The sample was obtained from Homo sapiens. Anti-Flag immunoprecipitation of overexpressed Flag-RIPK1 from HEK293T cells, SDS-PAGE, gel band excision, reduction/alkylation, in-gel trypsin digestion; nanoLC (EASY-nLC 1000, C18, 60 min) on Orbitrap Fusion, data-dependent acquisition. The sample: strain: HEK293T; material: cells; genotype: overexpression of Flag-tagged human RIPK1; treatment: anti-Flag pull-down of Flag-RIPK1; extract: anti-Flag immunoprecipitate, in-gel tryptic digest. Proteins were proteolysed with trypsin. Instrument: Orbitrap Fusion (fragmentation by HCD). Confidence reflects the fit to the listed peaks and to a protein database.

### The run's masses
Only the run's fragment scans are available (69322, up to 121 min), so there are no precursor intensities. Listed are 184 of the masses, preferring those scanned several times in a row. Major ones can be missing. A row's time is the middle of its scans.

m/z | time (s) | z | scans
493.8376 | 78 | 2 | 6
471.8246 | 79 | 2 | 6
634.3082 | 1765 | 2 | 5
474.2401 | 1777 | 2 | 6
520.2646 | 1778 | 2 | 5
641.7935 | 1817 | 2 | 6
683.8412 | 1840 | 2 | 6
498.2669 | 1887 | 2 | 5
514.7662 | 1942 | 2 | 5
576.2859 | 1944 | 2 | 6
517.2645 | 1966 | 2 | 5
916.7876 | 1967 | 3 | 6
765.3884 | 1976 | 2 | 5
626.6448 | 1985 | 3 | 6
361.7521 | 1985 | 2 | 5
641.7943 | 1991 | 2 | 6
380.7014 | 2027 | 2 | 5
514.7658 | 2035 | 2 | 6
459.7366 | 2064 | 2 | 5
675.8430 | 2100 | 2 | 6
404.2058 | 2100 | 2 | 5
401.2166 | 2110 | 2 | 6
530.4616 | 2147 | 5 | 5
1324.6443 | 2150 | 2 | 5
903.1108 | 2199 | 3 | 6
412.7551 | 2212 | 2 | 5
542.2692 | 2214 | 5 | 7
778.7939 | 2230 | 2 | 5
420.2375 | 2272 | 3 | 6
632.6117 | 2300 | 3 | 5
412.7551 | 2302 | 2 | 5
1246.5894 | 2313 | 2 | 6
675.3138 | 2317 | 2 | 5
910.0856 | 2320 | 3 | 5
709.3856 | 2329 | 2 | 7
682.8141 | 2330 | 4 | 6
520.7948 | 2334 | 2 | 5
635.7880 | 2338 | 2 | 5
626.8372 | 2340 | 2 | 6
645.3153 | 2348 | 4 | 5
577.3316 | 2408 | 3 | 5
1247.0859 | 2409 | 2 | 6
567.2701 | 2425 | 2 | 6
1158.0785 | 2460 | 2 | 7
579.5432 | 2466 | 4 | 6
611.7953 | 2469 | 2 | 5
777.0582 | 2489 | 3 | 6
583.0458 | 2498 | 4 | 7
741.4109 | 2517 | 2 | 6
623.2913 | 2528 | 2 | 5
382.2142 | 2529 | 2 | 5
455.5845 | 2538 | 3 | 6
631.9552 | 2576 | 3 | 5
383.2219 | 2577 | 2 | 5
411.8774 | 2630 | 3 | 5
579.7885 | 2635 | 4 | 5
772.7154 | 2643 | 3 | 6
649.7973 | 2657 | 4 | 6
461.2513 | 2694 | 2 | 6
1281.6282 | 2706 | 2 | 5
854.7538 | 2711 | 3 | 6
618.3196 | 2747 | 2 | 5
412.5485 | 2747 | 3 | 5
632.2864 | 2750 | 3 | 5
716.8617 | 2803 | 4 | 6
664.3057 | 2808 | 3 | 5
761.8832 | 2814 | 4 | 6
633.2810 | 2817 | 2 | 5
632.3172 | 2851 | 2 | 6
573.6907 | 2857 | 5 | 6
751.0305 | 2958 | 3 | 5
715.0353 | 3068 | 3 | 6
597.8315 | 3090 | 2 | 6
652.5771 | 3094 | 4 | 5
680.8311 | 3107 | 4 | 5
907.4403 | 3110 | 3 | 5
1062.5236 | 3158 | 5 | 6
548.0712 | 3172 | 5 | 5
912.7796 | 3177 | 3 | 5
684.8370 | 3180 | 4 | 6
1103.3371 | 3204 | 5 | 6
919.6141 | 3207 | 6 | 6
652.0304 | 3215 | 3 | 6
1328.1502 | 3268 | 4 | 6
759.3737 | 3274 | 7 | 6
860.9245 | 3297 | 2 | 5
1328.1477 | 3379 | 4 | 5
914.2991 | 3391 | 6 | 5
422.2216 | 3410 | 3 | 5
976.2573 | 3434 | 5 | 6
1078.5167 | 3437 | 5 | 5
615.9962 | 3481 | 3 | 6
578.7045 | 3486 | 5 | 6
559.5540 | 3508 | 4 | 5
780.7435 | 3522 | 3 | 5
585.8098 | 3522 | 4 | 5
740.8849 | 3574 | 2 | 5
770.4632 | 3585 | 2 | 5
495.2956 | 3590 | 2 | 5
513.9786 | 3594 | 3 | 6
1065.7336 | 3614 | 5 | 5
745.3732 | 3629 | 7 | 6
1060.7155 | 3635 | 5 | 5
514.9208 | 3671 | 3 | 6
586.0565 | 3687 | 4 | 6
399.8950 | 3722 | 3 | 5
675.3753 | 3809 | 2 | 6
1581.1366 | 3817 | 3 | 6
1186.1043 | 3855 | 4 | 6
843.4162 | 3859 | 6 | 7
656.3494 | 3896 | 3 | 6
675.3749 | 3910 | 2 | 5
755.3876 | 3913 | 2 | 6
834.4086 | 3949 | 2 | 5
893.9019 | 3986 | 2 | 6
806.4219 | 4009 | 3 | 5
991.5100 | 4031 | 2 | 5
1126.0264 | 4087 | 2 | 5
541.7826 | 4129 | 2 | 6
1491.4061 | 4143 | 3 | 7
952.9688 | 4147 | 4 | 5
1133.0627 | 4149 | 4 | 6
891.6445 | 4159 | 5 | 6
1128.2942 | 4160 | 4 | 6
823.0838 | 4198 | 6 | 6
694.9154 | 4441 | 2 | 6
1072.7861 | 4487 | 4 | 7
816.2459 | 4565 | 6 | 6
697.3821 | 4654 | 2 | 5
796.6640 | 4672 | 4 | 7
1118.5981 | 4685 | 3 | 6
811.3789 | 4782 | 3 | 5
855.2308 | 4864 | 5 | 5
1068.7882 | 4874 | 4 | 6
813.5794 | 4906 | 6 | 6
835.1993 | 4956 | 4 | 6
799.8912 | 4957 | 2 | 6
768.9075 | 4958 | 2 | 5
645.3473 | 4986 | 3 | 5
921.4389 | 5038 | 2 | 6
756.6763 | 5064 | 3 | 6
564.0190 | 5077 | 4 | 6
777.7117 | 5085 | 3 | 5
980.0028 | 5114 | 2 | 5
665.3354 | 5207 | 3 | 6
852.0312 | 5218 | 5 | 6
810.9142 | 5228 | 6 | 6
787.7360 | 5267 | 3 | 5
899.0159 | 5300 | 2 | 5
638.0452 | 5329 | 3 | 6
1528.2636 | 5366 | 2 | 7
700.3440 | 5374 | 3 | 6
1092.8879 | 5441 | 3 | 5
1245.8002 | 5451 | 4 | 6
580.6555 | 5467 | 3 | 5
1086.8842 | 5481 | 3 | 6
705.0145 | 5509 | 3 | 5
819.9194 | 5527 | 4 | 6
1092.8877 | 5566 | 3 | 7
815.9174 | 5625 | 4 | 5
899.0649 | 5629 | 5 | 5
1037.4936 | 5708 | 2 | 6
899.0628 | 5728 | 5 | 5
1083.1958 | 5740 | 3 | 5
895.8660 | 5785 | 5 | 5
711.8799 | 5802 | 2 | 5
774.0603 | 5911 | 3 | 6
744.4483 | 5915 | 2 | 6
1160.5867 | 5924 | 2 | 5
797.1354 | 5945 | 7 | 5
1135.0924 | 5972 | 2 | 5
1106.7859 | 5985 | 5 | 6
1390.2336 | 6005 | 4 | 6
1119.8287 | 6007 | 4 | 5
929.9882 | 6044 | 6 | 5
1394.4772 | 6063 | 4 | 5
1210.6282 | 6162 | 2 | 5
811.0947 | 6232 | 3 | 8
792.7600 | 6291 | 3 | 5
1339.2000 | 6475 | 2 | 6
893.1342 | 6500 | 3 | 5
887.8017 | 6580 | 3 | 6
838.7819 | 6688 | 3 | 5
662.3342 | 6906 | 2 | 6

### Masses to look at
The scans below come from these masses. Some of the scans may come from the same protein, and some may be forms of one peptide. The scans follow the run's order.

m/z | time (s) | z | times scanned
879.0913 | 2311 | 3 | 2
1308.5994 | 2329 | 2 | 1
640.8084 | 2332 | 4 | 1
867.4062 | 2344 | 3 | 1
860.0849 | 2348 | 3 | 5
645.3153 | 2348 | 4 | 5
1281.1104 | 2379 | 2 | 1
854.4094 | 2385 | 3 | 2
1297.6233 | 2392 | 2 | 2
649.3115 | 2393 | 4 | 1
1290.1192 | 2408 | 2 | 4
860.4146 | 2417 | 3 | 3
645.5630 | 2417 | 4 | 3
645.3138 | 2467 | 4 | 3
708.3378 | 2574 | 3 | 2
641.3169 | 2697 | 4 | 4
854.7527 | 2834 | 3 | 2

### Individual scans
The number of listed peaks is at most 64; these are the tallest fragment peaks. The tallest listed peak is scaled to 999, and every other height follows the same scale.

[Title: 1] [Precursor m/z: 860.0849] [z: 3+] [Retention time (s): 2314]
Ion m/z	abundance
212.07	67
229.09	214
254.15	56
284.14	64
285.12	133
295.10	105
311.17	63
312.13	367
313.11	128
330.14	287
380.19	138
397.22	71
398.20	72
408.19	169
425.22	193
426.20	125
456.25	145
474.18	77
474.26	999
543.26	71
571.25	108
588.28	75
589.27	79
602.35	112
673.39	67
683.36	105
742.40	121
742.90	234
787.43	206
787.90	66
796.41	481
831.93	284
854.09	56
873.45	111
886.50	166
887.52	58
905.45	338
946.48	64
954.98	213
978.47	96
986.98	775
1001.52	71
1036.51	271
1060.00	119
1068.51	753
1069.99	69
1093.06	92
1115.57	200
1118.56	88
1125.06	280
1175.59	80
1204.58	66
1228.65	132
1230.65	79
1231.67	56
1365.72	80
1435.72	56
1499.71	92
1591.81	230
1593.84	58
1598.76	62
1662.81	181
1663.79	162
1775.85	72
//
Peak assignments:
  212.07 b3-17
  229.09 b3
  312.13 b4-18
  313.11 b4-17
  330.14 b4
  380.19 int(EHL)
  425.22 b5-18
  426.20 b5-17
  456.25 y4-18
  474.26 y4
  588.28 b6-18
  589.27 b6-17
  602.35 y5
  673.39 y6
  683.36 y12(2+)
  787.43 y7
  787.90 y14-17(2+)
  796.41 y14(2+)
  831.93 y15(2+)
  873.45 y16-64(2+)
  886.50 y8
  905.45 y16(2+)
  954.98 y17-64(2+)
  978.47 y17-17(2+)
  986.98 y17(2+)
  1036.51 y18-64(2+)
  1060.00 y18-17(2+)
  1068.51 y18(2+)
  1093.06 y19-64(2+)
  1115.57 y10
  1125.06 y19(2+)
  1228.65 y11
  1365.72 y12
  1591.81 y14
Match: NGGTLYYM[+15.9949]APEHLNDVNAKPTEK - confident

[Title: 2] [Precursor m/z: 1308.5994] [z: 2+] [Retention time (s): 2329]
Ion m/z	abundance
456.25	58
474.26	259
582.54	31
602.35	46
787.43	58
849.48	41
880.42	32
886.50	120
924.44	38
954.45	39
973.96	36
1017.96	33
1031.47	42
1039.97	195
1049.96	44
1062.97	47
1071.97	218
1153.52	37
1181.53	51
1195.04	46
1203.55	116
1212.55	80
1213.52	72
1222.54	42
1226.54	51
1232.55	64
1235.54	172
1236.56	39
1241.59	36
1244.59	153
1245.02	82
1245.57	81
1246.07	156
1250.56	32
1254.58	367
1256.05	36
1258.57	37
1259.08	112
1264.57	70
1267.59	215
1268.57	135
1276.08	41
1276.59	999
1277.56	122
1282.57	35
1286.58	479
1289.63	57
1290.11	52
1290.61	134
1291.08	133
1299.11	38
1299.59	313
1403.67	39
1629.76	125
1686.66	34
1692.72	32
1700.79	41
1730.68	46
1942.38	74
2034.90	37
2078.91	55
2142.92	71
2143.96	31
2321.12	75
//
Peak assignments:
  456.25 y4-18
  474.26 y4
  602.35 y5
  787.43 y7
  886.50 y8
  1062.97 b19-18(2+)
  1071.97 b19(2+)
  1153.52 y10
  1213.52 b11
  1226.54 b22-18(2+)
  1235.54 b22(2+)
  1276.59 prec-64(2+)
  1286.58 b12-64
  1299.59 prec-18(2+)
  1403.67 y12
  1629.76 y14
  1700.79 y15
  1730.68 b15
  2142.92 b19
Match: NGGTLYYM[+15.9949]APEHLNDVNAKPTEK + a calcium ion in place of two protons (+37.947 Da) (site open) - possible

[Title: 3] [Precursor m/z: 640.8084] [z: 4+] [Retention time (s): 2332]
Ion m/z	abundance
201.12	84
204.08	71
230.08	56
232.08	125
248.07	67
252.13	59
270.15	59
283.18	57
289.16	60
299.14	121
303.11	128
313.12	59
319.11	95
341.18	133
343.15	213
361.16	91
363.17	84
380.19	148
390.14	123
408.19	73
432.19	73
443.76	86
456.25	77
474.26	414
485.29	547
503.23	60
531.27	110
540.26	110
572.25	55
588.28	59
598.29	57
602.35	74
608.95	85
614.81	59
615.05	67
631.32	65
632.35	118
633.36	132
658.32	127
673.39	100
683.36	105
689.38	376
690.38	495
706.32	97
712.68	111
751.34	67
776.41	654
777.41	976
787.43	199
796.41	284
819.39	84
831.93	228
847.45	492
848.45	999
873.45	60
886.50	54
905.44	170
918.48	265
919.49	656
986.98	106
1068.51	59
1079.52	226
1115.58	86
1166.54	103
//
Compared with scan 1, this peptide measures about 18.03 Da lighter. The peaks in common include that scan's y8, y10, y12(2+), y14(2+), y15(2+), y16(2+), y17(2+) and y18(2+).
Peak assignments:
  380.19 int(EHL)
  408.19 b5-17
  443.76 y8(2+)
  456.25 y4-18
  474.26 y4
  588.28 b6
  602.35 y5
  658.32 y17(3+)
  673.39 y6
  683.36 y12(2+)
  706.32 int(PEHLND)
  712.68 y18(3+)
  751.34 b7
  787.43 y7
  796.41 y14(2+)
  831.93 y15(2+)
  873.45 y16-64(2+)
  886.50 y8
  905.44 y16(2+)
  986.98 y17(2+)
  1068.51 y18(2+)
  1115.58 y10
Match: NGGT[-18.0106]LYYM[+15.9949]APEHLNDVNAKPTEK - likely

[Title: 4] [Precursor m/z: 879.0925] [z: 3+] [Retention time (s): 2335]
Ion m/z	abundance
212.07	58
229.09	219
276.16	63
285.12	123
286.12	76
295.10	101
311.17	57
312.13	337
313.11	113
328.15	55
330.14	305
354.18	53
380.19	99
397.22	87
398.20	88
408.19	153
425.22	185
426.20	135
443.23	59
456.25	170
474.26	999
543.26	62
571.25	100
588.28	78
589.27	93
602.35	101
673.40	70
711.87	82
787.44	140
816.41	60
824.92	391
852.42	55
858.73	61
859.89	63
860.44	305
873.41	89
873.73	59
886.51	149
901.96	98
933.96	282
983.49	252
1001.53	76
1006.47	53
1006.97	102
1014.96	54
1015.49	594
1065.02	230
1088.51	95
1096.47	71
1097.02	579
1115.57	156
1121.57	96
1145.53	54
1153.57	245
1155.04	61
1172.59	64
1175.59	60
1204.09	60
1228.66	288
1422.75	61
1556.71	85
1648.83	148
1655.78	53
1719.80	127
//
Relative to scan 1, the neutral mass is about 57.02 Da heavier. Shared peaks include that scan's b4, y4, y5, y6, y7, y8, y10 and y11. Shifted by that mass, divided by the ion's charge: that scan's y12 to 1422.75, y12(2+) to 711.87, y14 to 1648.83, y14(2+) to 824.92, y15(2+) to 860.44.
Peak assignments:
  212.07 b3-17
  229.09 b3
  276.16 y2
  312.13 b4-18
  313.11 b4-17
  328.15 int(PTE)
  330.14 b4
  425.22 b5-18
  426.20 b5-17
  443.23 b5
  456.25 y4-18
  474.26 y4
  588.28 b6-18
  589.27 b6-17
  602.35 y5
  673.40 y6
  711.87 y12(2+)
  787.44 y7
  816.41 y14-17(2+)
  824.92 y14(2+)
  860.44 y15(2+)
  873.41 prec-17(3+)
  886.51 y8
  901.96 y16-64(2+)
  933.96 y16(2+)
  983.49 y17-64(2+)
  1001.53 y9
  1006.97 y17-17(2+)
  1015.49 y17(2+)
  1065.02 y18-64(2+)
  1088.51 y18-17(2+)
  1097.02 y18(2+)
  1115.57 y10
  1121.57 y19-64(2+)
  1153.57 y19(2+)
  1204.09 y20(2+)
  1228.66 y11
  1422.75 y12
  1648.83 y14
Match: NGGTLYYM[+15.9949]APEH[+57.0215]LNDVNAKPTEK - probable

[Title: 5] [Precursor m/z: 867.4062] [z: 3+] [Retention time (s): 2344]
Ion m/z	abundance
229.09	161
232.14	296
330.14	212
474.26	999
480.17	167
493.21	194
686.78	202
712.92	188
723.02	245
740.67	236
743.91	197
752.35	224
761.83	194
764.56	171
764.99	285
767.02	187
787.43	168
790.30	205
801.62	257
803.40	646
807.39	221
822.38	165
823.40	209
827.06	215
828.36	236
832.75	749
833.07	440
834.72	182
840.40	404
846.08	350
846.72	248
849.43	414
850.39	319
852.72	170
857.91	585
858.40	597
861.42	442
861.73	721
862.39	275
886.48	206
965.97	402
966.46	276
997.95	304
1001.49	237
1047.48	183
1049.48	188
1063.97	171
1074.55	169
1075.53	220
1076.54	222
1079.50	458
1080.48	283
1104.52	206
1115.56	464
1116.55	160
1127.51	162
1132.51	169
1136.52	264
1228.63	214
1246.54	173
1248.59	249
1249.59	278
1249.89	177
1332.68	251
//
Peak assignments:
  229.09 b3
  330.14 b4
  474.26 y4
  686.78 b12(2+)
  787.43 y7
  861.73 prec-17(3+)
  997.95 y17(2+)
  1063.97 b19(2+)
  1079.50 y18(2+)
  1115.56 y10
  1127.51 y19-17(2+)
Match: NGGTLYYMAPEHLNDVNAKPTEK with a potassium ion in place of a proton (+37.956 Da) (unlocalised) - possible

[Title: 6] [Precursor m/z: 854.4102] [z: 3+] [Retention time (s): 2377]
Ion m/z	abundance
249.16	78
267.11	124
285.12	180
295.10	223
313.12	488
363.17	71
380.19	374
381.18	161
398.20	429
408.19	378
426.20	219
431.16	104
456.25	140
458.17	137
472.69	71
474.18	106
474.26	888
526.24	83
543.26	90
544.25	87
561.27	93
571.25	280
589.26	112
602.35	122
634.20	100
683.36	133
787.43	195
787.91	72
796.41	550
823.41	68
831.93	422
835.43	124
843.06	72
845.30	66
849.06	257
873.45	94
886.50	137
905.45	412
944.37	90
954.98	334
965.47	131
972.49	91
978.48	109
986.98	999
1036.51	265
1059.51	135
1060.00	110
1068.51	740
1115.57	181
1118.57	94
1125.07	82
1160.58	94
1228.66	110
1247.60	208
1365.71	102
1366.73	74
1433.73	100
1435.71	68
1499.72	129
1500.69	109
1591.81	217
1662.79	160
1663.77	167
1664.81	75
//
Relative to scan 1, the neutral mass is about 17.02 Da lighter. Recurring here: that scan's y12(2+), y14, y14(2+), y15(2+), y16(2+), y17(2+), y18(2+) and y19(2+). Moved by the same mass: scan 1's b4 to 313.12.
Peak assignments:
  285.12 a4
  295.10 b4-18
  313.12 b4
  380.19 int(EHL)
  398.20 a5
  408.19 b5-18
  426.20 b5
  456.25 y4-18
  474.26 y4
  571.25 b6-18
  589.26 b6
  602.35 y5
  683.36 y12(2+)
  787.43 y7
  796.41 y14(2+)
  823.41 y15-17(2+)
  831.93 y15(2+)
  886.50 y8
  905.45 y16(2+)
  954.98 y17-64(2+)
  978.48 y17-17(2+)
  986.98 y17(2+)
  1036.51 y18-64(2+)
  1059.51 y18-18(2+)
  1060.00 y18-17(2+)
  1068.51 y18(2+)
  1115.57 y10
  1125.07 y19(2+)
  1228.66 y11
  1365.71 y12
  1591.81 y14
Match: N[-17.0265]GGTLYYM[+15.9949]APEHLNDVNAKPTEK - likely

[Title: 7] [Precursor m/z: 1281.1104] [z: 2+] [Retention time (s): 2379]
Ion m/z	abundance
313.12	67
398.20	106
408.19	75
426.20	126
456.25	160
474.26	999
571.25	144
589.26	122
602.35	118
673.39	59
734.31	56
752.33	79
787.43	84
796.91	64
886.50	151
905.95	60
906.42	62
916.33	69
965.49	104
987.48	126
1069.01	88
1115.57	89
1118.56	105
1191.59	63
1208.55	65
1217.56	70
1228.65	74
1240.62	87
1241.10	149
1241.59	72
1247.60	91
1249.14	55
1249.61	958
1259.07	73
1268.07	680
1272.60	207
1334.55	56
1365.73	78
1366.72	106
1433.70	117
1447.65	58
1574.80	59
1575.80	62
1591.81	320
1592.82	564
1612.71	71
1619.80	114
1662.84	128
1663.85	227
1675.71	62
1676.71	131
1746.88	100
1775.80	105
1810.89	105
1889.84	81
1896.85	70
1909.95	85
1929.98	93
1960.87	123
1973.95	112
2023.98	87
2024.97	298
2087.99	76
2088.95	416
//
Against scan 1, this peptide measures about 17.03 Da lighter. Recurring here: scan 1's y5, y6, y7, y8, y10, y11, y12 and y14. Moved by the same mass: scan 1's b4 to 313.12.
Peak assignments:
  313.12 b4
  398.20 a5
  408.19 b5-18
  426.20 b5
  456.25 y4-18
  474.26 y4
  571.25 b6-18
  589.26 b6
  602.35 y5
  673.39 y6
  734.31 b7-18
  752.33 b7
  787.43 y7
  886.50 y8
  1115.57 y10
  1228.65 y11
  1272.60 prec-17(2+)
  1365.73 y12
  1366.72 y12 13C
  1574.80 y14-17
  1575.80 y14-17 13C
  1591.81 y14
  1592.82 y14 13C
  1662.84 y15
  1663.85 y15 13C
  1675.71 b15
  2087.99 b19
Match: N[-17.0265]GGTLYYM[+15.9949]APEHLNDVNAKPTEK - likely

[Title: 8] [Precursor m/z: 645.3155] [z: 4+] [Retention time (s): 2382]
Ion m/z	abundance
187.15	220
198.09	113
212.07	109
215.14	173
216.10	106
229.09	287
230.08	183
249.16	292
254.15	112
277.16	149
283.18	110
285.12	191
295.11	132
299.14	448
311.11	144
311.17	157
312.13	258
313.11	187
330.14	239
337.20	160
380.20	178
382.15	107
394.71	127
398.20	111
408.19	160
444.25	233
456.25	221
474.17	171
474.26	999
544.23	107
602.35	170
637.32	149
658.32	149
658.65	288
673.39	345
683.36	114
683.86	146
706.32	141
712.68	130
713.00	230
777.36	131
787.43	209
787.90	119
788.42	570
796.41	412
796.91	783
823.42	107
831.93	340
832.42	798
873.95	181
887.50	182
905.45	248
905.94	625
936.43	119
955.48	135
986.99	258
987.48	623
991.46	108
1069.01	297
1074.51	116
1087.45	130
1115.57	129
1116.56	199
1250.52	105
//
Same neutral mass as scan 1, in a different charge state. Recurring here: scan 1's y6, y7, y10, y12(2+), y14(2+), y15(2+), y16(2+) and y17(2+).
Peak assignments:
  198.09 int(GGT-18)
  212.07 b3-17
  216.10 int(GGT)
  229.09 b3
  312.13 b4-18
  313.11 b4-17
  330.14 b4
  337.20 y6(2+)
  380.20 int(EHL)
  382.15 int(YM[+15.9949]A)
  456.25 y4-18
  474.17 int(YYM[+15.9949])
  474.26 y4
  602.35 y5
  658.32 y17(3+)
  658.65 y17(3+) 13C
  673.39 y6
  683.36 y12(2+)
  706.32 int(PEHLND)
  712.68 y18(3+)
  787.43 y7
  787.90 y14-17(2+)
  796.41 y14(2+)
  796.91 y14(2+) 13C
  823.42 y15-17(2+)
  831.93 y15(2+)
  905.45 y16(2+)
  986.99 y17(2+)
  1115.57 y10
Match: NGGTLYYM[+15.9949]APEHLNDVNAKPTEK - confident

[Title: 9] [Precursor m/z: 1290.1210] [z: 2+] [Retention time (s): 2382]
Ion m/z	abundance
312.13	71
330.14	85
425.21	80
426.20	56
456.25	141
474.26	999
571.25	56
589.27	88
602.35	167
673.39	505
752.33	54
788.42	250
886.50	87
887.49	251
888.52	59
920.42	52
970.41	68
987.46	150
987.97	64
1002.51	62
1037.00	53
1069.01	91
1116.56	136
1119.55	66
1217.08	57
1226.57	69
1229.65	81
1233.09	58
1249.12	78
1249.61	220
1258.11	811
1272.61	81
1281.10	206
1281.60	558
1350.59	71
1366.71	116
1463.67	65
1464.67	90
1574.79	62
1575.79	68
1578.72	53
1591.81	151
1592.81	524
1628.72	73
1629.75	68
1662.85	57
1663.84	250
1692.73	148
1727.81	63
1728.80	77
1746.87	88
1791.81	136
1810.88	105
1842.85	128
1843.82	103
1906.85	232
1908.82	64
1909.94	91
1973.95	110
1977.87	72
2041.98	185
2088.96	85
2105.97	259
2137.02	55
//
Relative to scan 8, this peptide measures about 0.99 Da heavier. The peaks in common include that scan's b4, y4, y5 and y6. Shifted by that mass, divided by the ion's charge: scan 8's y7 to 788.42, y10 to 1116.56, y17(2+) to 987.46.
Peak assignments:
  312.13 b4-18
  330.14 b4
  425.21 b5-18
  426.20 b5-17
  456.25 y4-18
  474.26 y4
  589.27 b6-17
  602.35 y5
  673.39 y6
  752.33 b7-17
  788.42 y7
  887.49 y8
  970.41 b9-17
  987.46 y17(2+)
  1002.51 y9
  1037.00 y18-64(2+)
  1069.01 y18(2+)
  1116.56 y10
  1217.08 b22(2+)
  1229.65 y11
  1233.09 y22(2+)
  1258.11 prec-64(2+)
  1281.10 prec-18(2+)
  1281.60 prec-17(2+)
  1350.59 b12
  1366.71 y12
  1463.67 b13
  1464.67 b13 13C
  1574.79 y14-18
  1575.79 y14-17
  1592.81 y14
  1663.84 y15
  1692.73 b15
  1727.81 b16-64
  1728.80 b16-64 13C
  1746.87 y16-64
  1791.81 b16
  1810.88 y16
  1842.85 b17-64
  1906.85 b17
  1909.94 y17-64
  1973.95 y17
  1977.87 b18
  2041.98 b19-64
  2088.96 b19-17
  2105.97 b19
  2137.02 y18
Match: NGGTLYYM[+15.9949]APEHLNDVN[+0.9840]AKPTEK - confident

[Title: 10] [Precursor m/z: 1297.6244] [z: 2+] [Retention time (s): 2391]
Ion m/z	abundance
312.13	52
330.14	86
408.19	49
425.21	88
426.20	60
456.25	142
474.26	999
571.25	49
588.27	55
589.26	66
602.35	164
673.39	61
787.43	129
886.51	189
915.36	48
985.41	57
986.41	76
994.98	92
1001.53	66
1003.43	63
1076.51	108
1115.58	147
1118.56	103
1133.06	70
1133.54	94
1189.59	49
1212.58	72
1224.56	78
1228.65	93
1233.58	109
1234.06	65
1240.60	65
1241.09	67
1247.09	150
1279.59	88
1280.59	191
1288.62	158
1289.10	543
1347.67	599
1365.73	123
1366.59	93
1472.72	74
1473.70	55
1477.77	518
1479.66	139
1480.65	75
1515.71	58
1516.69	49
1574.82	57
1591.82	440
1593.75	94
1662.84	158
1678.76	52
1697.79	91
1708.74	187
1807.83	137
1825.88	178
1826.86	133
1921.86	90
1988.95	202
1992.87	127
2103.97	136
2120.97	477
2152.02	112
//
Compared with scan 8, this peptide measures about 16.00 Da heavier. The peaks in common include that scan's b4, y4, y5, y6, y7 and y10. Shifted by that mass, divided by the ion's charge: scan 8's y17(2+) to 994.98.
Peak assignments:
  312.13 b4-18
  330.14 b4
  425.21 b5-18
  426.20 b5-17
  456.25 y4-18
  474.26 y4
  588.27 b6-18
  589.26 b6-17
  602.35 y5
  673.39 y6
  787.43 y7
  886.51 y8
  915.36 b8-17
  985.41 b9-18
  986.41 b9-17
  994.98 y17(2+)
  1001.53 y9
  1003.43 b9
  1076.51 y18(2+)
  1115.58 y10
  1133.06 y19(2+)
  1224.56 b22(2+)
  1228.65 y11
  1240.60 y22(2+)
  1288.62 prec-18(2+)
  1289.10 prec-17(2+)
  1365.73 y12
  1366.59 b12
  1479.66 b13
  1591.82 y14
  1662.84 y15
  1708.74 b15
  1807.83 b16
  1825.88 y16
  1921.86 b17
  1988.95 y17
  1992.87 b18
  2103.97 b19-17
  2120.97 b19
  2152.02 y18
Match: NGGTLYYM[+31.9898]APEHLNDVNAKPTEK - probable

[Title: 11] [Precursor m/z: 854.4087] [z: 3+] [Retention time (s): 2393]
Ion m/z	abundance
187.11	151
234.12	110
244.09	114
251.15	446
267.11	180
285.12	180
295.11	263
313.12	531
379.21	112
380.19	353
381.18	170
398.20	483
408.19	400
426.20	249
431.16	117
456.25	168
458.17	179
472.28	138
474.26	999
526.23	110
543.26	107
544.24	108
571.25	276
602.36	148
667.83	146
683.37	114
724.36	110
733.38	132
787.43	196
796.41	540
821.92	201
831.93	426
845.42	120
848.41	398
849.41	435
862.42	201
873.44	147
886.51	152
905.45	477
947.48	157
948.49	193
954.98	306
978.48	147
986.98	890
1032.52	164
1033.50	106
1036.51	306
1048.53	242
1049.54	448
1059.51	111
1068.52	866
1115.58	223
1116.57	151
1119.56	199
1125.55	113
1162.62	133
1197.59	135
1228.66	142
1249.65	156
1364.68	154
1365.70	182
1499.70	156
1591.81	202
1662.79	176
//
Relative to scan 1, this peptide measures about 17.03 Da lighter. Recurring here: that scan's y12, y12(2+), y14, y14(2+), y15(2+), y16(2+), y17(2+) and y18(2+). Shifted by that mass: scan 1's b4 to 313.12.
Peak assignments:
  251.15 int(HL)
  267.11 int(EH)
  285.12 a4
  295.11 b4-18
  313.12 b4
  380.19 int(EHL)
  398.20 a5
  408.19 b5-18
  426.20 b5
  456.25 y4-18
  474.26 y4
  571.25 b6-18
  602.36 y5
  683.37 y12(2+)
  787.43 y7
  796.41 y14(2+)
  831.93 y15(2+)
  848.41 prec-18(3+)
  873.44 y16-64(2+)
  886.51 y8
  905.45 y16(2+)
  954.98 y17-64(2+)
  978.48 y17-17(2+)
  986.98 y17(2+)
  1036.51 y18-64(2+)
  1059.51 y18-18(2+)
  1068.52 y18(2+)
  1115.58 y10
  1228.66 y11
  1365.70 y12
  1591.81 y14
Match: N[-17.0265]GGTLYYM[+15.9949]APEHLNDVNAKPTEK - likely

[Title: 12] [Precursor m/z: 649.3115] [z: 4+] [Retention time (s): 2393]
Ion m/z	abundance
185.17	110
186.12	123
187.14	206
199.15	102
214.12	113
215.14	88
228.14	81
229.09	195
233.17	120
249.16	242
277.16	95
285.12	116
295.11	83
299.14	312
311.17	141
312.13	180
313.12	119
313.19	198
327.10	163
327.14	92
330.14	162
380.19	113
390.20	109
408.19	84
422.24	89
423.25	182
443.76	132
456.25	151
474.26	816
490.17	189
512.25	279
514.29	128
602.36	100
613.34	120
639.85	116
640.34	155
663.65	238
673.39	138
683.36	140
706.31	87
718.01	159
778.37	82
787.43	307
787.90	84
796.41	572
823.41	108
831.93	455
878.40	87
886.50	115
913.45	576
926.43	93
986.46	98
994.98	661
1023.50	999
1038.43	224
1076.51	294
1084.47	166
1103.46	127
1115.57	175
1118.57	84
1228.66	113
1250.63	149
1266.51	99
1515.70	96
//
Same neutral mass as scan 10, in a different charge state and at about the same time. Recurring here: that scan's y5, y6, y7, y8, y10, y11, y17(2+) and y18(2+).
Peak assignments:
  186.12 int(VN-28)
  187.14 int(TL-28)
  214.12 int(VN)
  215.14 int(TL)
  228.14 int(LN)
  229.09 b3
  249.16 int(LY-28)
  277.16 int(LY)
  312.13 b4-18
  313.12 b4-17
  330.14 b4
  380.19 int(EHL)
  443.76 y8(2+)
  456.25 y4-18
  474.26 y4
  490.17 int(YYM[+31.9898])
  602.36 y5
  663.65 y17(3+)
  673.39 y6
  683.36 y12(2+)
  718.01 y18(3+)
  787.43 y7
  787.90 y14-17(2+)
  796.41 y14(2+)
  823.41 y15-17(2+)
  831.93 y15(2+)
  886.50 y8
  913.45 y16(2+)
  986.46 y17-17(2+)
  994.98 y17(2+)
  1076.51 y18(2+)
  1115.57 y10
  1228.66 y11
Match: NGGTLYYM[+31.9898]APEHLNDVNAKPTEK - probable

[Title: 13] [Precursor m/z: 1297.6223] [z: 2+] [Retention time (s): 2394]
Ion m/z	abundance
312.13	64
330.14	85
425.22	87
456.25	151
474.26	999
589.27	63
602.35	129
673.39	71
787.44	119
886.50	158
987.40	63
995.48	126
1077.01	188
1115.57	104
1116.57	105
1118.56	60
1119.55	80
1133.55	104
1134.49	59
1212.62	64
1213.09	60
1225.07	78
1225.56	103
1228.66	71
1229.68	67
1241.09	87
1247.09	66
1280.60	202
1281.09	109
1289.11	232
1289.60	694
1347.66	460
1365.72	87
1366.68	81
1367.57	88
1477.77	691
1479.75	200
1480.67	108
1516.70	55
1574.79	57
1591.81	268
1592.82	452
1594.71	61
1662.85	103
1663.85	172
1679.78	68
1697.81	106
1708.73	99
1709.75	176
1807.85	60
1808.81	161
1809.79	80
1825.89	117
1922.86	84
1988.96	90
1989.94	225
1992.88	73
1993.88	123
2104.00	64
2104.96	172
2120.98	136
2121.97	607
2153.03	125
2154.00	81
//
The same precursor as scan 10 and at about the same time. Recurring here: that scan's y8, y10, y11, y12, y14, y15, y16 and y17.
Peak assignments:
  312.13 b4-18
  330.14 b4
  425.22 b5-18
  456.25 y4-18
  474.26 y4
  589.27 b6-17
  602.35 y5
  673.39 y6
  787.44 y7
  886.50 y8
  1115.57 y10
  1116.57 y10 13C
  1228.66 y11
  1289.11 prec-17(2+)
  1289.60 prec-17(2+) 13C
  1365.72 y12
  1574.79 y14-17
  1591.81 y14
  1592.82 y14 13C
  1662.85 y15
  1663.85 y15 13C
  1708.73 b15
  1709.75 b15 13C
  1807.85 y16-18
  1825.89 y16
  1988.96 y17
  1992.88 b18
  1993.88 b18 13C
  2120.98 b19
Match: NGGTLYYM[+31.9898]APEHLNDVNAKPTEK - probable

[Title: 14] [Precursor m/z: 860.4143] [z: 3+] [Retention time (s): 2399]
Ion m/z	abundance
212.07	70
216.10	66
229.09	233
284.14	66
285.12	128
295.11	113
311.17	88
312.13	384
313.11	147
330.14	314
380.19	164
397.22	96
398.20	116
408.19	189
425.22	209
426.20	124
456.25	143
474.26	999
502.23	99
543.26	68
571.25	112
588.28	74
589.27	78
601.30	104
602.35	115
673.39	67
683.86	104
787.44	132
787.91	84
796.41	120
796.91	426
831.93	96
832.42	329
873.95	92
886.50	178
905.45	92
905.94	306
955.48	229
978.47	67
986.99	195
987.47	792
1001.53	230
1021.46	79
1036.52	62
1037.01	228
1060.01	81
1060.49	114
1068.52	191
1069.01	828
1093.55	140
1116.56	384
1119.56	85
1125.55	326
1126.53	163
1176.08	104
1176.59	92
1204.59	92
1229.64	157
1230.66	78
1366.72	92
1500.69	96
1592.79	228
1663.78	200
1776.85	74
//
The same neutral mass as scan 9, at another charge and at about the same time. A modification may sit on another residue here, which would move the fragments between the two sites. Recurring here: scan 9's y5, y6, y10, y11, y12, y14, y17(2+) and y18(2+).
Peak assignments:
  212.07 b3-17
  216.10 int(GGT)
  229.09 b3
  312.13 b4-18
  313.11 b4-17
  330.14 b4
  380.19 int(EHL)
  425.22 b5-18
  426.20 b5-17
  456.25 y4-18
  474.26 y4
  588.28 b6-18
  589.27 b6-17
  602.35 y5
  673.39 y6
  683.86 y12(2+)
  787.44 y7
  787.91 y14-18(2+)
  796.91 y14(2+)
  832.42 y15(2+)
  873.95 y16-64(2+)
  886.50 y8
  905.94 y16(2+)
  955.48 y17-64(2+)
  978.47 y17-18(2+)
  987.47 y17(2+)
  1001.53 y9
  1037.01 y18-64(2+)
  1060.01 y18-18(2+)
  1060.49 y18-17(2+)
  1069.01 y18(2+)
  1093.55 y19-64(2+)
  1116.56 y10
  1125.55 y19(2+)
  1176.08 y20(2+)
  1204.59 y21(2+)
  1229.64 y11
  1366.72 y12
  1592.79 y14
Match: NGGTLYYM[+15.9949]APEHLN[+0.9840]DVNAKPTEK - confident

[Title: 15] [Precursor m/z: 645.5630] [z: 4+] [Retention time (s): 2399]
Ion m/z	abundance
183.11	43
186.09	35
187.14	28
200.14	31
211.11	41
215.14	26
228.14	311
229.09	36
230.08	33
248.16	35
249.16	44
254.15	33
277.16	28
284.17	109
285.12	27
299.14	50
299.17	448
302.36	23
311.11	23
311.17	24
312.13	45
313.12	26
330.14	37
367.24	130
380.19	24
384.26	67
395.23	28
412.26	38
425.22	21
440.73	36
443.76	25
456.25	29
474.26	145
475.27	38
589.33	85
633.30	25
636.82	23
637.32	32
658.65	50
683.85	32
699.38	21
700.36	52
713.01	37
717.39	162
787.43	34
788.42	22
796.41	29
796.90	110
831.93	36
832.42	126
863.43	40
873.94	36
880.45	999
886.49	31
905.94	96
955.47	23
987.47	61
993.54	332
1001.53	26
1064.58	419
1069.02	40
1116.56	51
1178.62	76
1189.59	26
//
Same neutral mass as scan 14, in a different charge state and at about the same time. Recurring here: that scan's y9, y10, y12(2+), y14(2+), y15(2+), y16(2+), y17(2+) and y18(2+).
Peak assignments:
  229.09 b3
  312.13 b4-18
  313.12 b4-17
  330.14 b4
  380.19 int(EHL)
  425.22 b5-18
  443.76 y8(2+)
  456.25 y12(3+)
  474.26 y4
  658.65 y17(3+)
  683.85 y12(2+)
  713.01 y18(3+)
  787.43 y7
  796.90 y14(2+)
  832.42 y15(2+)
  873.94 y16-64(2+)
  886.49 y8
  905.94 y16(2+)
  955.47 y17-64(2+)
  987.47 y17(2+)
  1001.53 y9
  1069.02 y18(2+)
  1116.56 y10
Match: NGGTLYYM[+15.9949]APEHLN[+0.9840]DVNAKPTEK - confident

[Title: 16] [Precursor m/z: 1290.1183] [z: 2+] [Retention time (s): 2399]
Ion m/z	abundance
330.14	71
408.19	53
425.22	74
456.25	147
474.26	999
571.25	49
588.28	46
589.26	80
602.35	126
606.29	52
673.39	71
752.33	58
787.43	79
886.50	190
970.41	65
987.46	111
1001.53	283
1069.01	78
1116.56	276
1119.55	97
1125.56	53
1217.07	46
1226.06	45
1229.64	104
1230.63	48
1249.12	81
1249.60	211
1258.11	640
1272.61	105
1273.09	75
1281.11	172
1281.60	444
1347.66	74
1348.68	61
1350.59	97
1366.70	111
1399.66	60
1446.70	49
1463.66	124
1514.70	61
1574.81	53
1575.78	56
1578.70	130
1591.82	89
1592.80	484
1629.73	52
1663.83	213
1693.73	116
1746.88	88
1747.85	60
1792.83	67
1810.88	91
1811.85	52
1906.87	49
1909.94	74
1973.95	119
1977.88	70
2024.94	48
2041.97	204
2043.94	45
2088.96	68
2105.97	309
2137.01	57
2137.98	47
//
Same neutral mass as scan 15, in a different charge state and at about the same time. The peaks in common include that scan's b4, y4, y7, y8, y9, y10, y17(2+) and y18(2+).
Peak assignments:
  330.14 b4
  425.22 b5-18
  456.25 y4-18
  474.26 y4
  588.28 b6-18
  589.26 b6-17
  602.35 y5
  606.29 b6
  673.39 y6
  752.33 b7-17
  787.43 y7
  886.50 y8
  970.41 b9-17
  987.46 y17(2+)
  1001.53 y9
  1069.01 y18(2+)
  1116.56 y10
  1125.56 y19(2+)
  1217.07 b22(2+)
  1229.64 y11
  1258.11 prec-64(2+)
  1281.11 prec-18(2+)
  1281.60 prec-17(2+)
  1348.68 y12-18
  1350.59 b12
  1366.70 y12
  1463.66 b13
  1514.70 b14-64
  1574.81 y14-18
  1575.78 y14-17
  1578.70 b14
  1592.80 y14
  1629.73 b15-64
  1663.83 y15
  1693.73 b15
  1746.88 y16-64
  1810.88 y16
  1909.94 y17-64
  1973.95 y17
  1977.88 b18
  2041.97 b19-64
  2088.96 b19-17
  2105.97 b19
  2137.01 y18
Match: NGGTLYYM[+15.9949]APEHLN[+0.9840]DVNAKPTEK - confident

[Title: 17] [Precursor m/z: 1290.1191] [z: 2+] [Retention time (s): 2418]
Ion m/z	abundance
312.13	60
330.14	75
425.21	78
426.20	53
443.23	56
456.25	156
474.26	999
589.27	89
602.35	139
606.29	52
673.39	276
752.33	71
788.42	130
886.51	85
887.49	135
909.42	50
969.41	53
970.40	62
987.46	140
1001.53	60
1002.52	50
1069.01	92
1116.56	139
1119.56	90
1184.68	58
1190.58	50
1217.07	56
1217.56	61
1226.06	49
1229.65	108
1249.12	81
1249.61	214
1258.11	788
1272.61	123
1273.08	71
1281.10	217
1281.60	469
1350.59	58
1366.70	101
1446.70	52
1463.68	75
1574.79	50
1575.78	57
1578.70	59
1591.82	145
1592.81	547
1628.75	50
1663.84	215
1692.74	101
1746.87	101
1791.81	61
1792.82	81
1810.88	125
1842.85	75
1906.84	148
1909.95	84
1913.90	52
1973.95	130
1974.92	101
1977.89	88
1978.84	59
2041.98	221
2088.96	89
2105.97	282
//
Same neutral mass as scan 15, at another charge and at about the same time. A modification may sit on another residue here, which would move the fragments between the two sites. The peaks in common include that scan's b4, y4, y10, y17(2+) and y18(2+).
Peak assignments:
  312.13 b4-18
  330.14 b4
  425.21 b5-18
  426.20 b5-17
  443.23 b5
  456.25 y4-18
  474.26 y4
  589.27 b6-17
  602.35 y5
  606.29 b6
  673.39 y6
  752.33 b7-17
  788.42 y7
  887.49 y8
  969.41 b9-18
  970.40 b9-17
  987.46 y17(2+)
  1002.52 y9
  1069.01 y18(2+)
  1116.56 y10
  1217.07 b22(2+)
  1229.65 y11
  1258.11 prec-64(2+)
  1281.10 prec-18(2+)
  1281.60 prec-17(2+)
  1350.59 b12
  1366.70 y12
  1463.68 b13
  1574.79 y14-18
  1575.78 y14-17
  1592.81 y14
  1628.75 b15-64
  1663.84 y15
  1692.74 b15
  1746.87 y16-64
  1791.81 b16
  1792.82 b16 13C
  1810.88 y16
  1842.85 b17-64
  1906.84 b17
  1909.95 y17-64
  1973.95 y17
  1977.89 b18
  2041.98 b19-64
  2088.96 b19-17
  2105.97 b19
Match: NGGTLYYM[+15.9949]APEHLNDVN[+0.9840]AKPTEK - confident

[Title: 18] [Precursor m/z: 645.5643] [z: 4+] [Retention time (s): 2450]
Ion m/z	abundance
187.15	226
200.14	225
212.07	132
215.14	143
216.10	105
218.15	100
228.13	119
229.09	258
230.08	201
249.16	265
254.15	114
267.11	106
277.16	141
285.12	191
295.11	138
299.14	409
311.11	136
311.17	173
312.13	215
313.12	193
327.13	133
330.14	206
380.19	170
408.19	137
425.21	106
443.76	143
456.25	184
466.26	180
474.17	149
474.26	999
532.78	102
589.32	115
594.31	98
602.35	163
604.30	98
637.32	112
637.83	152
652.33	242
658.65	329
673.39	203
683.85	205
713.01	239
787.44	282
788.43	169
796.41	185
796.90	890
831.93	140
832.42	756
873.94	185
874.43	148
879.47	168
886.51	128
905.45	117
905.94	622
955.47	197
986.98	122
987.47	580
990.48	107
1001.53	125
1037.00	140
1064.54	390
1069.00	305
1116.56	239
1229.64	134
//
Same neutral mass as scan 9, in a different charge state. A modification may sit on another residue here, which would move the fragments between the two sites. The peaks in common include scan 9's b4, y4, y5, y6, y10, y11, y17(2+) and y18(2+).
Peak assignments:
  187.15 int(TL-28)
  200.14 int(AK)
  212.07 b3-17
  215.14 int(TL)
  216.10 int(GGT)
  229.09 b3
  249.16 int(LY-28)
  267.11 int(EH)
  277.16 int(LY)
  299.14 int(YY-28)
  311.11 int(YM[+15.9949])
  312.13 b4-18
  313.12 b4-17
  327.13 int(YY)
  330.14 b4
  380.19 int(EHL)
  425.21 b5-18
  443.76 y8(2+)
  456.25 y4-18
  474.17 int(YYM[+15.9949])
  474.26 y4
  602.35 y5
  604.30 y16(3+)
  658.65 y17(3+)
  673.39 y6
  683.85 y12(2+)
  713.01 y18(3+)
  787.44 y7
  796.90 y14(2+)
  832.42 y15(2+)
  873.94 y16-64(2+)
  886.51 y8
  905.94 y16(2+)
  955.47 y17-64(2+)
  987.47 y17(2+)
  1001.53 y9
  1037.00 y18-64(2+)
  1069.00 y18(2+)
  1116.56 y10
  1229.64 y11
Match: NGGTLYYM[+15.9949]APEHLN[+0.9840]DVNAKPTEK - confident

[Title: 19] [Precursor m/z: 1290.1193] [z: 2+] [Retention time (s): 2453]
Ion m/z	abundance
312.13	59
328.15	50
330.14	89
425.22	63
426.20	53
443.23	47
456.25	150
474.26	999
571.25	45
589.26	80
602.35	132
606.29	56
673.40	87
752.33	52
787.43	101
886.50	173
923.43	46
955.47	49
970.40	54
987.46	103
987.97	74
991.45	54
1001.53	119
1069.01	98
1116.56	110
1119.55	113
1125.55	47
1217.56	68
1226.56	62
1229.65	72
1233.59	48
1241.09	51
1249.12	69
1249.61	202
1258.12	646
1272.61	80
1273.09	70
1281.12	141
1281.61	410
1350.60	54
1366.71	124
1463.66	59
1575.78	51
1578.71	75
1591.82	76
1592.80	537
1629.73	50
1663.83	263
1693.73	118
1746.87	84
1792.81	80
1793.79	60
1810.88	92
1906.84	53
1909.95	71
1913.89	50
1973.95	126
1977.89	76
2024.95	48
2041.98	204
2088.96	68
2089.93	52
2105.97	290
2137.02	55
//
Same precursor as scan 17. A modification may sit on another residue here, which would move the fragments between the two sites. The peaks in common include scan 17's y11, y12, y14, y15, y16, y17, y17(2+) and y18(2+).
Peak assignments:
  312.13 b4-18
  328.15 int(PTE)
  330.14 b4
  425.22 b5-18
  426.20 b5-17
  443.23 b5
  456.25 y4-18
  474.26 y4
  589.26 b6-17
  602.35 y5
  606.29 b6
  673.40 y6
  752.33 b7-17
  787.43 y7
  886.50 y8
  923.43 b9-64
  955.47 y17-64(2+)
  970.40 b9-17
  987.46 y17(2+)
  1001.53 y9
  1069.01 y18(2+)
  1116.56 y10
  1125.55 y19(2+)
  1229.65 y11
  1258.12 prec-64(2+)
  1281.12 prec-18(2+)
  1281.61 prec-17(2+)
  1350.60 b12
  1366.71 y12
  1463.66 b13
  1575.78 y14-17
  1578.71 b14
  1592.80 y14
  1629.73 b15-64
  1663.83 y15
  1693.73 b15
  1746.87 y16-64
  1792.81 b16
  1810.88 y16
  1906.84 b17
  1909.95 y17-64
  1913.89 b18-64
  1973.95 y17
  1977.89 b18
  2041.98 b19-64
  2088.96 b19-17
  2105.97 b19
  2137.02 y18
Match: NGGTLYYM[+15.9949]APEHLN[+0.9840]DVNAKPTEK - confident

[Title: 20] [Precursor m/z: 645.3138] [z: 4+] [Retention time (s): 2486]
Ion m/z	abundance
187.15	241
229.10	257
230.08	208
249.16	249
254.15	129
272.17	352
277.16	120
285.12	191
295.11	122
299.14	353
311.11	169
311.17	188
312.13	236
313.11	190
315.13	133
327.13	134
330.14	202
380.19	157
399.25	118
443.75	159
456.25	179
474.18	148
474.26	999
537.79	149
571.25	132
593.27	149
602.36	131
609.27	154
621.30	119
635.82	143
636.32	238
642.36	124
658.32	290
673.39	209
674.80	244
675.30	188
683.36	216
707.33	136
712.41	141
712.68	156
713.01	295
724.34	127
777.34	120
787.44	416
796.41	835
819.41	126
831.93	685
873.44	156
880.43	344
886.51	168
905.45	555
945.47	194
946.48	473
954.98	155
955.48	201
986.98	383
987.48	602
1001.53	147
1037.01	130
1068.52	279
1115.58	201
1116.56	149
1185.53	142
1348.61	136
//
The same neutral mass as scan 1, at another charge, but 3 min later. Shared peaks include scan 1's y8, y10, y12(2+), y14(2+), y15(2+), y16(2+), y17(2+) and y18(2+).
Peak assignments:
  229.10 b3
  249.16 int(LY-28)
  277.16 int(LY)
  299.14 int(YY-28)
  311.11 int(YM[+15.9949])
  312.13 b4-18
  313.11 b4-17
  327.13 int(YY)
  330.14 b4
  380.19 int(EHL)
  443.75 y8(2+)
  456.25 y4-18
  474.18 int(YYM[+15.9949])
  474.26 y4
  602.36 y5
  658.32 y17(3+)
  673.39 y6
  683.36 y12(2+)
  712.68 y18(3+)
  787.44 y7
  796.41 y14(2+)
  831.93 y15(2+)
  886.51 y8
  905.45 y16(2+)
  954.98 y17-64(2+)
  955.48 y17-64(2+) 13C
  986.98 y17(2+)
  987.48 y17(2+) 13C
  1001.53 y9
  1068.52 y18(2+)
  1115.58 y10
Match: NGGTLYYM[+15.9949]APEHLNDVNAKPTEK - confident

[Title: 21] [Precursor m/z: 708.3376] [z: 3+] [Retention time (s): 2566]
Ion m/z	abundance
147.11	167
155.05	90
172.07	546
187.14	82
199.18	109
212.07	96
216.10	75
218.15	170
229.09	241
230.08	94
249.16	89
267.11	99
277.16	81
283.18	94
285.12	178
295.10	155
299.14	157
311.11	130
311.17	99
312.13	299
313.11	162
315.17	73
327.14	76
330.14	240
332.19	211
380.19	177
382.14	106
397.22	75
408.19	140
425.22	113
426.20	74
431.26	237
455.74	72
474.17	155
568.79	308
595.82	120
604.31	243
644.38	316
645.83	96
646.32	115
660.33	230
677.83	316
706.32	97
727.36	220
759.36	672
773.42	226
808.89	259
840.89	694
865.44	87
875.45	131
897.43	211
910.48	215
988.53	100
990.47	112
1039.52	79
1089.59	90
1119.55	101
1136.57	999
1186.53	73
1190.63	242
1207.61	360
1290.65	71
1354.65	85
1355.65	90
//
Against scan 20, the neutral mass is about 455.24 Da lighter. The peaks in common include scan 20's b3 and b4. Shifted by that mass, divided by the ion's charge: that scan's y7 to 332.19 (y3 here), y8 to 431.26 (y4 here), y10 to 660.33 (y6 here), y12(2+) to 455.74 (y8(2+) here), y14(2+) to 568.79 (y10(2+) here).
Peak assignments:
  147.11 y1
  155.05 b2-17
  172.07 b2
  212.07 b3-17
  216.10 int(GGT)
  218.15 y2
  229.09 b3
  249.16 int(LY-28)
  267.11 int(EH)
  277.16 int(LY)
  299.14 int(YY-28)
  311.11 int(YM[+15.9949])
  312.13 b4-18
  313.11 b4-17
  315.17 y3-17
  327.14 int(YY)
  330.14 b4
  332.19 y3
  380.19 int(EHL)
  425.22 b5-18
  426.20 b5-17
  431.26 y4
  455.74 y8(2+)
  474.17 int(YYM[+15.9949])
  568.79 y10(2+)
  604.31 y11(2+)
  645.83 y12-64(2+)
  646.32 y12-64(2+) 13C
  660.33 y6
  677.83 y12(2+)
  706.32 int(PEHLND)
  727.36 y13-64(2+)
  759.36 y13(2+)
  773.42 y7
  808.89 y14-64(2+)
  840.89 y14(2+)
  865.44 y15-64(2+)
  897.43 y15(2+)
  910.48 y8
  1039.52 y9
  1119.55 y10-17
  1136.57 y10
  1207.61 y11
  1290.65 y12-64
  1354.65 y12
  1355.65 y12 13C
Match: NGGTLYYM[+15.9949]APEHLNDVNAK - confident

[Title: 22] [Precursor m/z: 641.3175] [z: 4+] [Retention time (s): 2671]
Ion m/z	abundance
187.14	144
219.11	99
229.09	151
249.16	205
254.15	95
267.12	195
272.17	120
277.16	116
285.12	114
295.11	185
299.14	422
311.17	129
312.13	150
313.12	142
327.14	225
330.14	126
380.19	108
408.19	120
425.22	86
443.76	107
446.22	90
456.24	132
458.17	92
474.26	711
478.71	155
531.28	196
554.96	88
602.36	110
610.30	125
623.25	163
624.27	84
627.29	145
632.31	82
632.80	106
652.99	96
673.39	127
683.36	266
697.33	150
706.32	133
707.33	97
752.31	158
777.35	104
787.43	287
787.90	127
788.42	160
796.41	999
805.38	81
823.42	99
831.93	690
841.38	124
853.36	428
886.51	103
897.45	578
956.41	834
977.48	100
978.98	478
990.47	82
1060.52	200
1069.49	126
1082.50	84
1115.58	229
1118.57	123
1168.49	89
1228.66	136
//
Compared with scan 20, this peptide measures about 15.99 Da lighter. Shared peaks include scan 20's y6, y7, y8, y8(2+), y10, y12(2+), y14(2+) and y15(2+). Moved by the same mass, divided by the ion's charge: scan 20's y16(2+) to 897.45, y17(2+) to 978.98, y17(3+) to 652.99, y18(2+) to 1060.52.
Peak assignments:
  229.09 b3
  249.16 int(LY-28)
  267.12 int(YM-28)
  277.16 int(LY)
  295.11 int(YM)
  299.14 int(YY-28)
  312.13 b4-18
  313.12 b4-17
  327.14 int(YY)
  330.14 b4
  380.19 int(EHL)
  425.22 b5-18
  443.76 y8(2+)
  456.24 y4-18
  474.26 y4
  531.28 y14(3+)
  554.96 y15(3+)
  602.36 y5
  652.99 y17(3+)
  673.39 y6
  683.36 y12(2+)
  706.32 int(PEHLND)
  787.43 y7
  787.90 y14-17(2+)
  796.41 y14(2+)
  823.42 y15-17(2+)
  831.93 y15(2+)
  886.51 y8
  897.45 y16(2+)
  978.98 y17(2+)
  1060.52 y18(2+)
  1115.58 y10
  1228.66 y11
Match: NGGTLYYMAPEHLNDVNAKPTEK - confident

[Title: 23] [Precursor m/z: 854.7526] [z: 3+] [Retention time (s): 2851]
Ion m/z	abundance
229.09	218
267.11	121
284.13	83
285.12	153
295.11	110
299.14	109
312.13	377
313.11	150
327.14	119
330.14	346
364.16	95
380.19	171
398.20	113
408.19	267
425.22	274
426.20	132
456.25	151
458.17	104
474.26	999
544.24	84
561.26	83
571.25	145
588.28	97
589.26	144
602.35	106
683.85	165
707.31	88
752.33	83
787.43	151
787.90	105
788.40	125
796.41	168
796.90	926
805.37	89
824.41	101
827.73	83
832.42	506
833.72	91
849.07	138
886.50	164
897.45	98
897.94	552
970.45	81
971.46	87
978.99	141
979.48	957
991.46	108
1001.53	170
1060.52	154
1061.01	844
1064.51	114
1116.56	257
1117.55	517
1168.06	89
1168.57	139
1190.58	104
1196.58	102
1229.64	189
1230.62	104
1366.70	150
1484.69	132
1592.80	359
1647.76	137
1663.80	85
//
The same neutral mass as scan 22, at another charge, but 3 min later. Shared peaks include scan 22's y4, y5, y7, y8, y14(2+), y16(2+), y17(2+) and y18(2+).
Peak assignments:
  229.09 b3
  312.13 b4-18
  313.11 b4-17
  330.14 b4
  364.16 int(PEH)
  380.19 int(EHL)
  425.22 b5-18
  426.20 b5-17
  456.25 y4-18
  458.17 int(YYM)
  474.26 y4
  588.28 b6-18
  589.26 b6-17
  602.35 y5
  752.33 b7-17
  787.43 y7
  787.90 y14-17(2+)
  788.40 y14-17(2+) 13C
  796.41 y14(2+)
  849.07 prec-17(3+)
  886.50 y8
  897.45 y16(2+)
  970.45 y17-17(2+)
  978.99 y17(2+)
  1001.53 y9
  1060.52 y18(2+)
Match: NGGTLYYMAPEHLNDVNAKPTEK - confident

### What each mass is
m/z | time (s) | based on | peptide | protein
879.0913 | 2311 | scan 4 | NGGTLYYM[+15.9949]APEH[+57.0215]LNDVNAKPTEK | RIPK1
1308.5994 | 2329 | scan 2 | NGGTLYYM[+15.9949]APEHLNDVNAKPTEK + a calcium ion in place of two protons (+37.947 Da) (site open) (only a guess) | RIPK1, if the peptide is right
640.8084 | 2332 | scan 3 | NGGT[-18.0106]LYYM[+15.9949]APEHLNDVNAKPTEK (uncertain) | RIPK1, if the peptide is right
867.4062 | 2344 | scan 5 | NGGTLYYMAPEHLNDVNAKPTEK plus a potassium ion in place of a proton (+37.956 Da), site not determined (only a guess) | RIPK1, if the peptide is right
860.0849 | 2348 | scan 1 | NGGTLYYM[+15.9949]APEHLNDVNAKPTEK | RIPK1
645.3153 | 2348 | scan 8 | NGGTLYYM[+15.9949]APEHLNDVNAKPTEK | RIPK1
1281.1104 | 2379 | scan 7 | N[-17.0265]GGTLYYM[+15.9949]APEHLNDVNAKPTEK (uncertain) | RIPK1, if the peptide is right
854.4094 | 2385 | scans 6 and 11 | N[-17.0265]GGTLYYM[+15.9949]APEHLNDVNAKPTEK (uncertain) | RIPK1, if the peptide is right
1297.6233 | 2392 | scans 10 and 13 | NGGTLYYM[+31.9898]APEHLNDVNAKPTEK | RIPK1
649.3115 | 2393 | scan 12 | NGGTLYYM[+31.9898]APEHLNDVNAKPTEK | RIPK1
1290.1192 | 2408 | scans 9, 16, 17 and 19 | NGGTLYYM[+15.9949]APEHLNDVN[+0.9840]AKPTEK | RIPK1
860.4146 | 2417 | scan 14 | NGGTLYYM[+15.9949]APEHLN[+0.9840]DVNAKPTEK | RIPK1
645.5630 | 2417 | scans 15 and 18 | NGGTLYYM[+15.9949]APEHLN[+0.9840]DVNAKPTEK | RIPK1
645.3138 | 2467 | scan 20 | NGGTLYYM[+15.9949]APEHLNDVNAKPTEK | RIPK1
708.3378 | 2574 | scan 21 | NGGTLYYM[+15.9949]APEHLNDVNAK | RIPK1
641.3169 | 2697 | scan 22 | NGGTLYYMAPEHLNDVNAKPTEK | RIPK1
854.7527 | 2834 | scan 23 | NGGTLYYMAPEHLNDVNAKPTEK | RIPK1

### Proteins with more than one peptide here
- Scans 1, 4, 8, 9, 10, 12, 13, 14, 15, 16, 17, 18, 19, 20, 21, 22 and 23: 2 peptides of Receptor-interacting serine/threonine-protein kinase 1 (RIPK1, Q13546). These scans cover residues 186-208 of its 671 residues. Scans 2, 3, 5, 6, 7 and 11 may belong here too.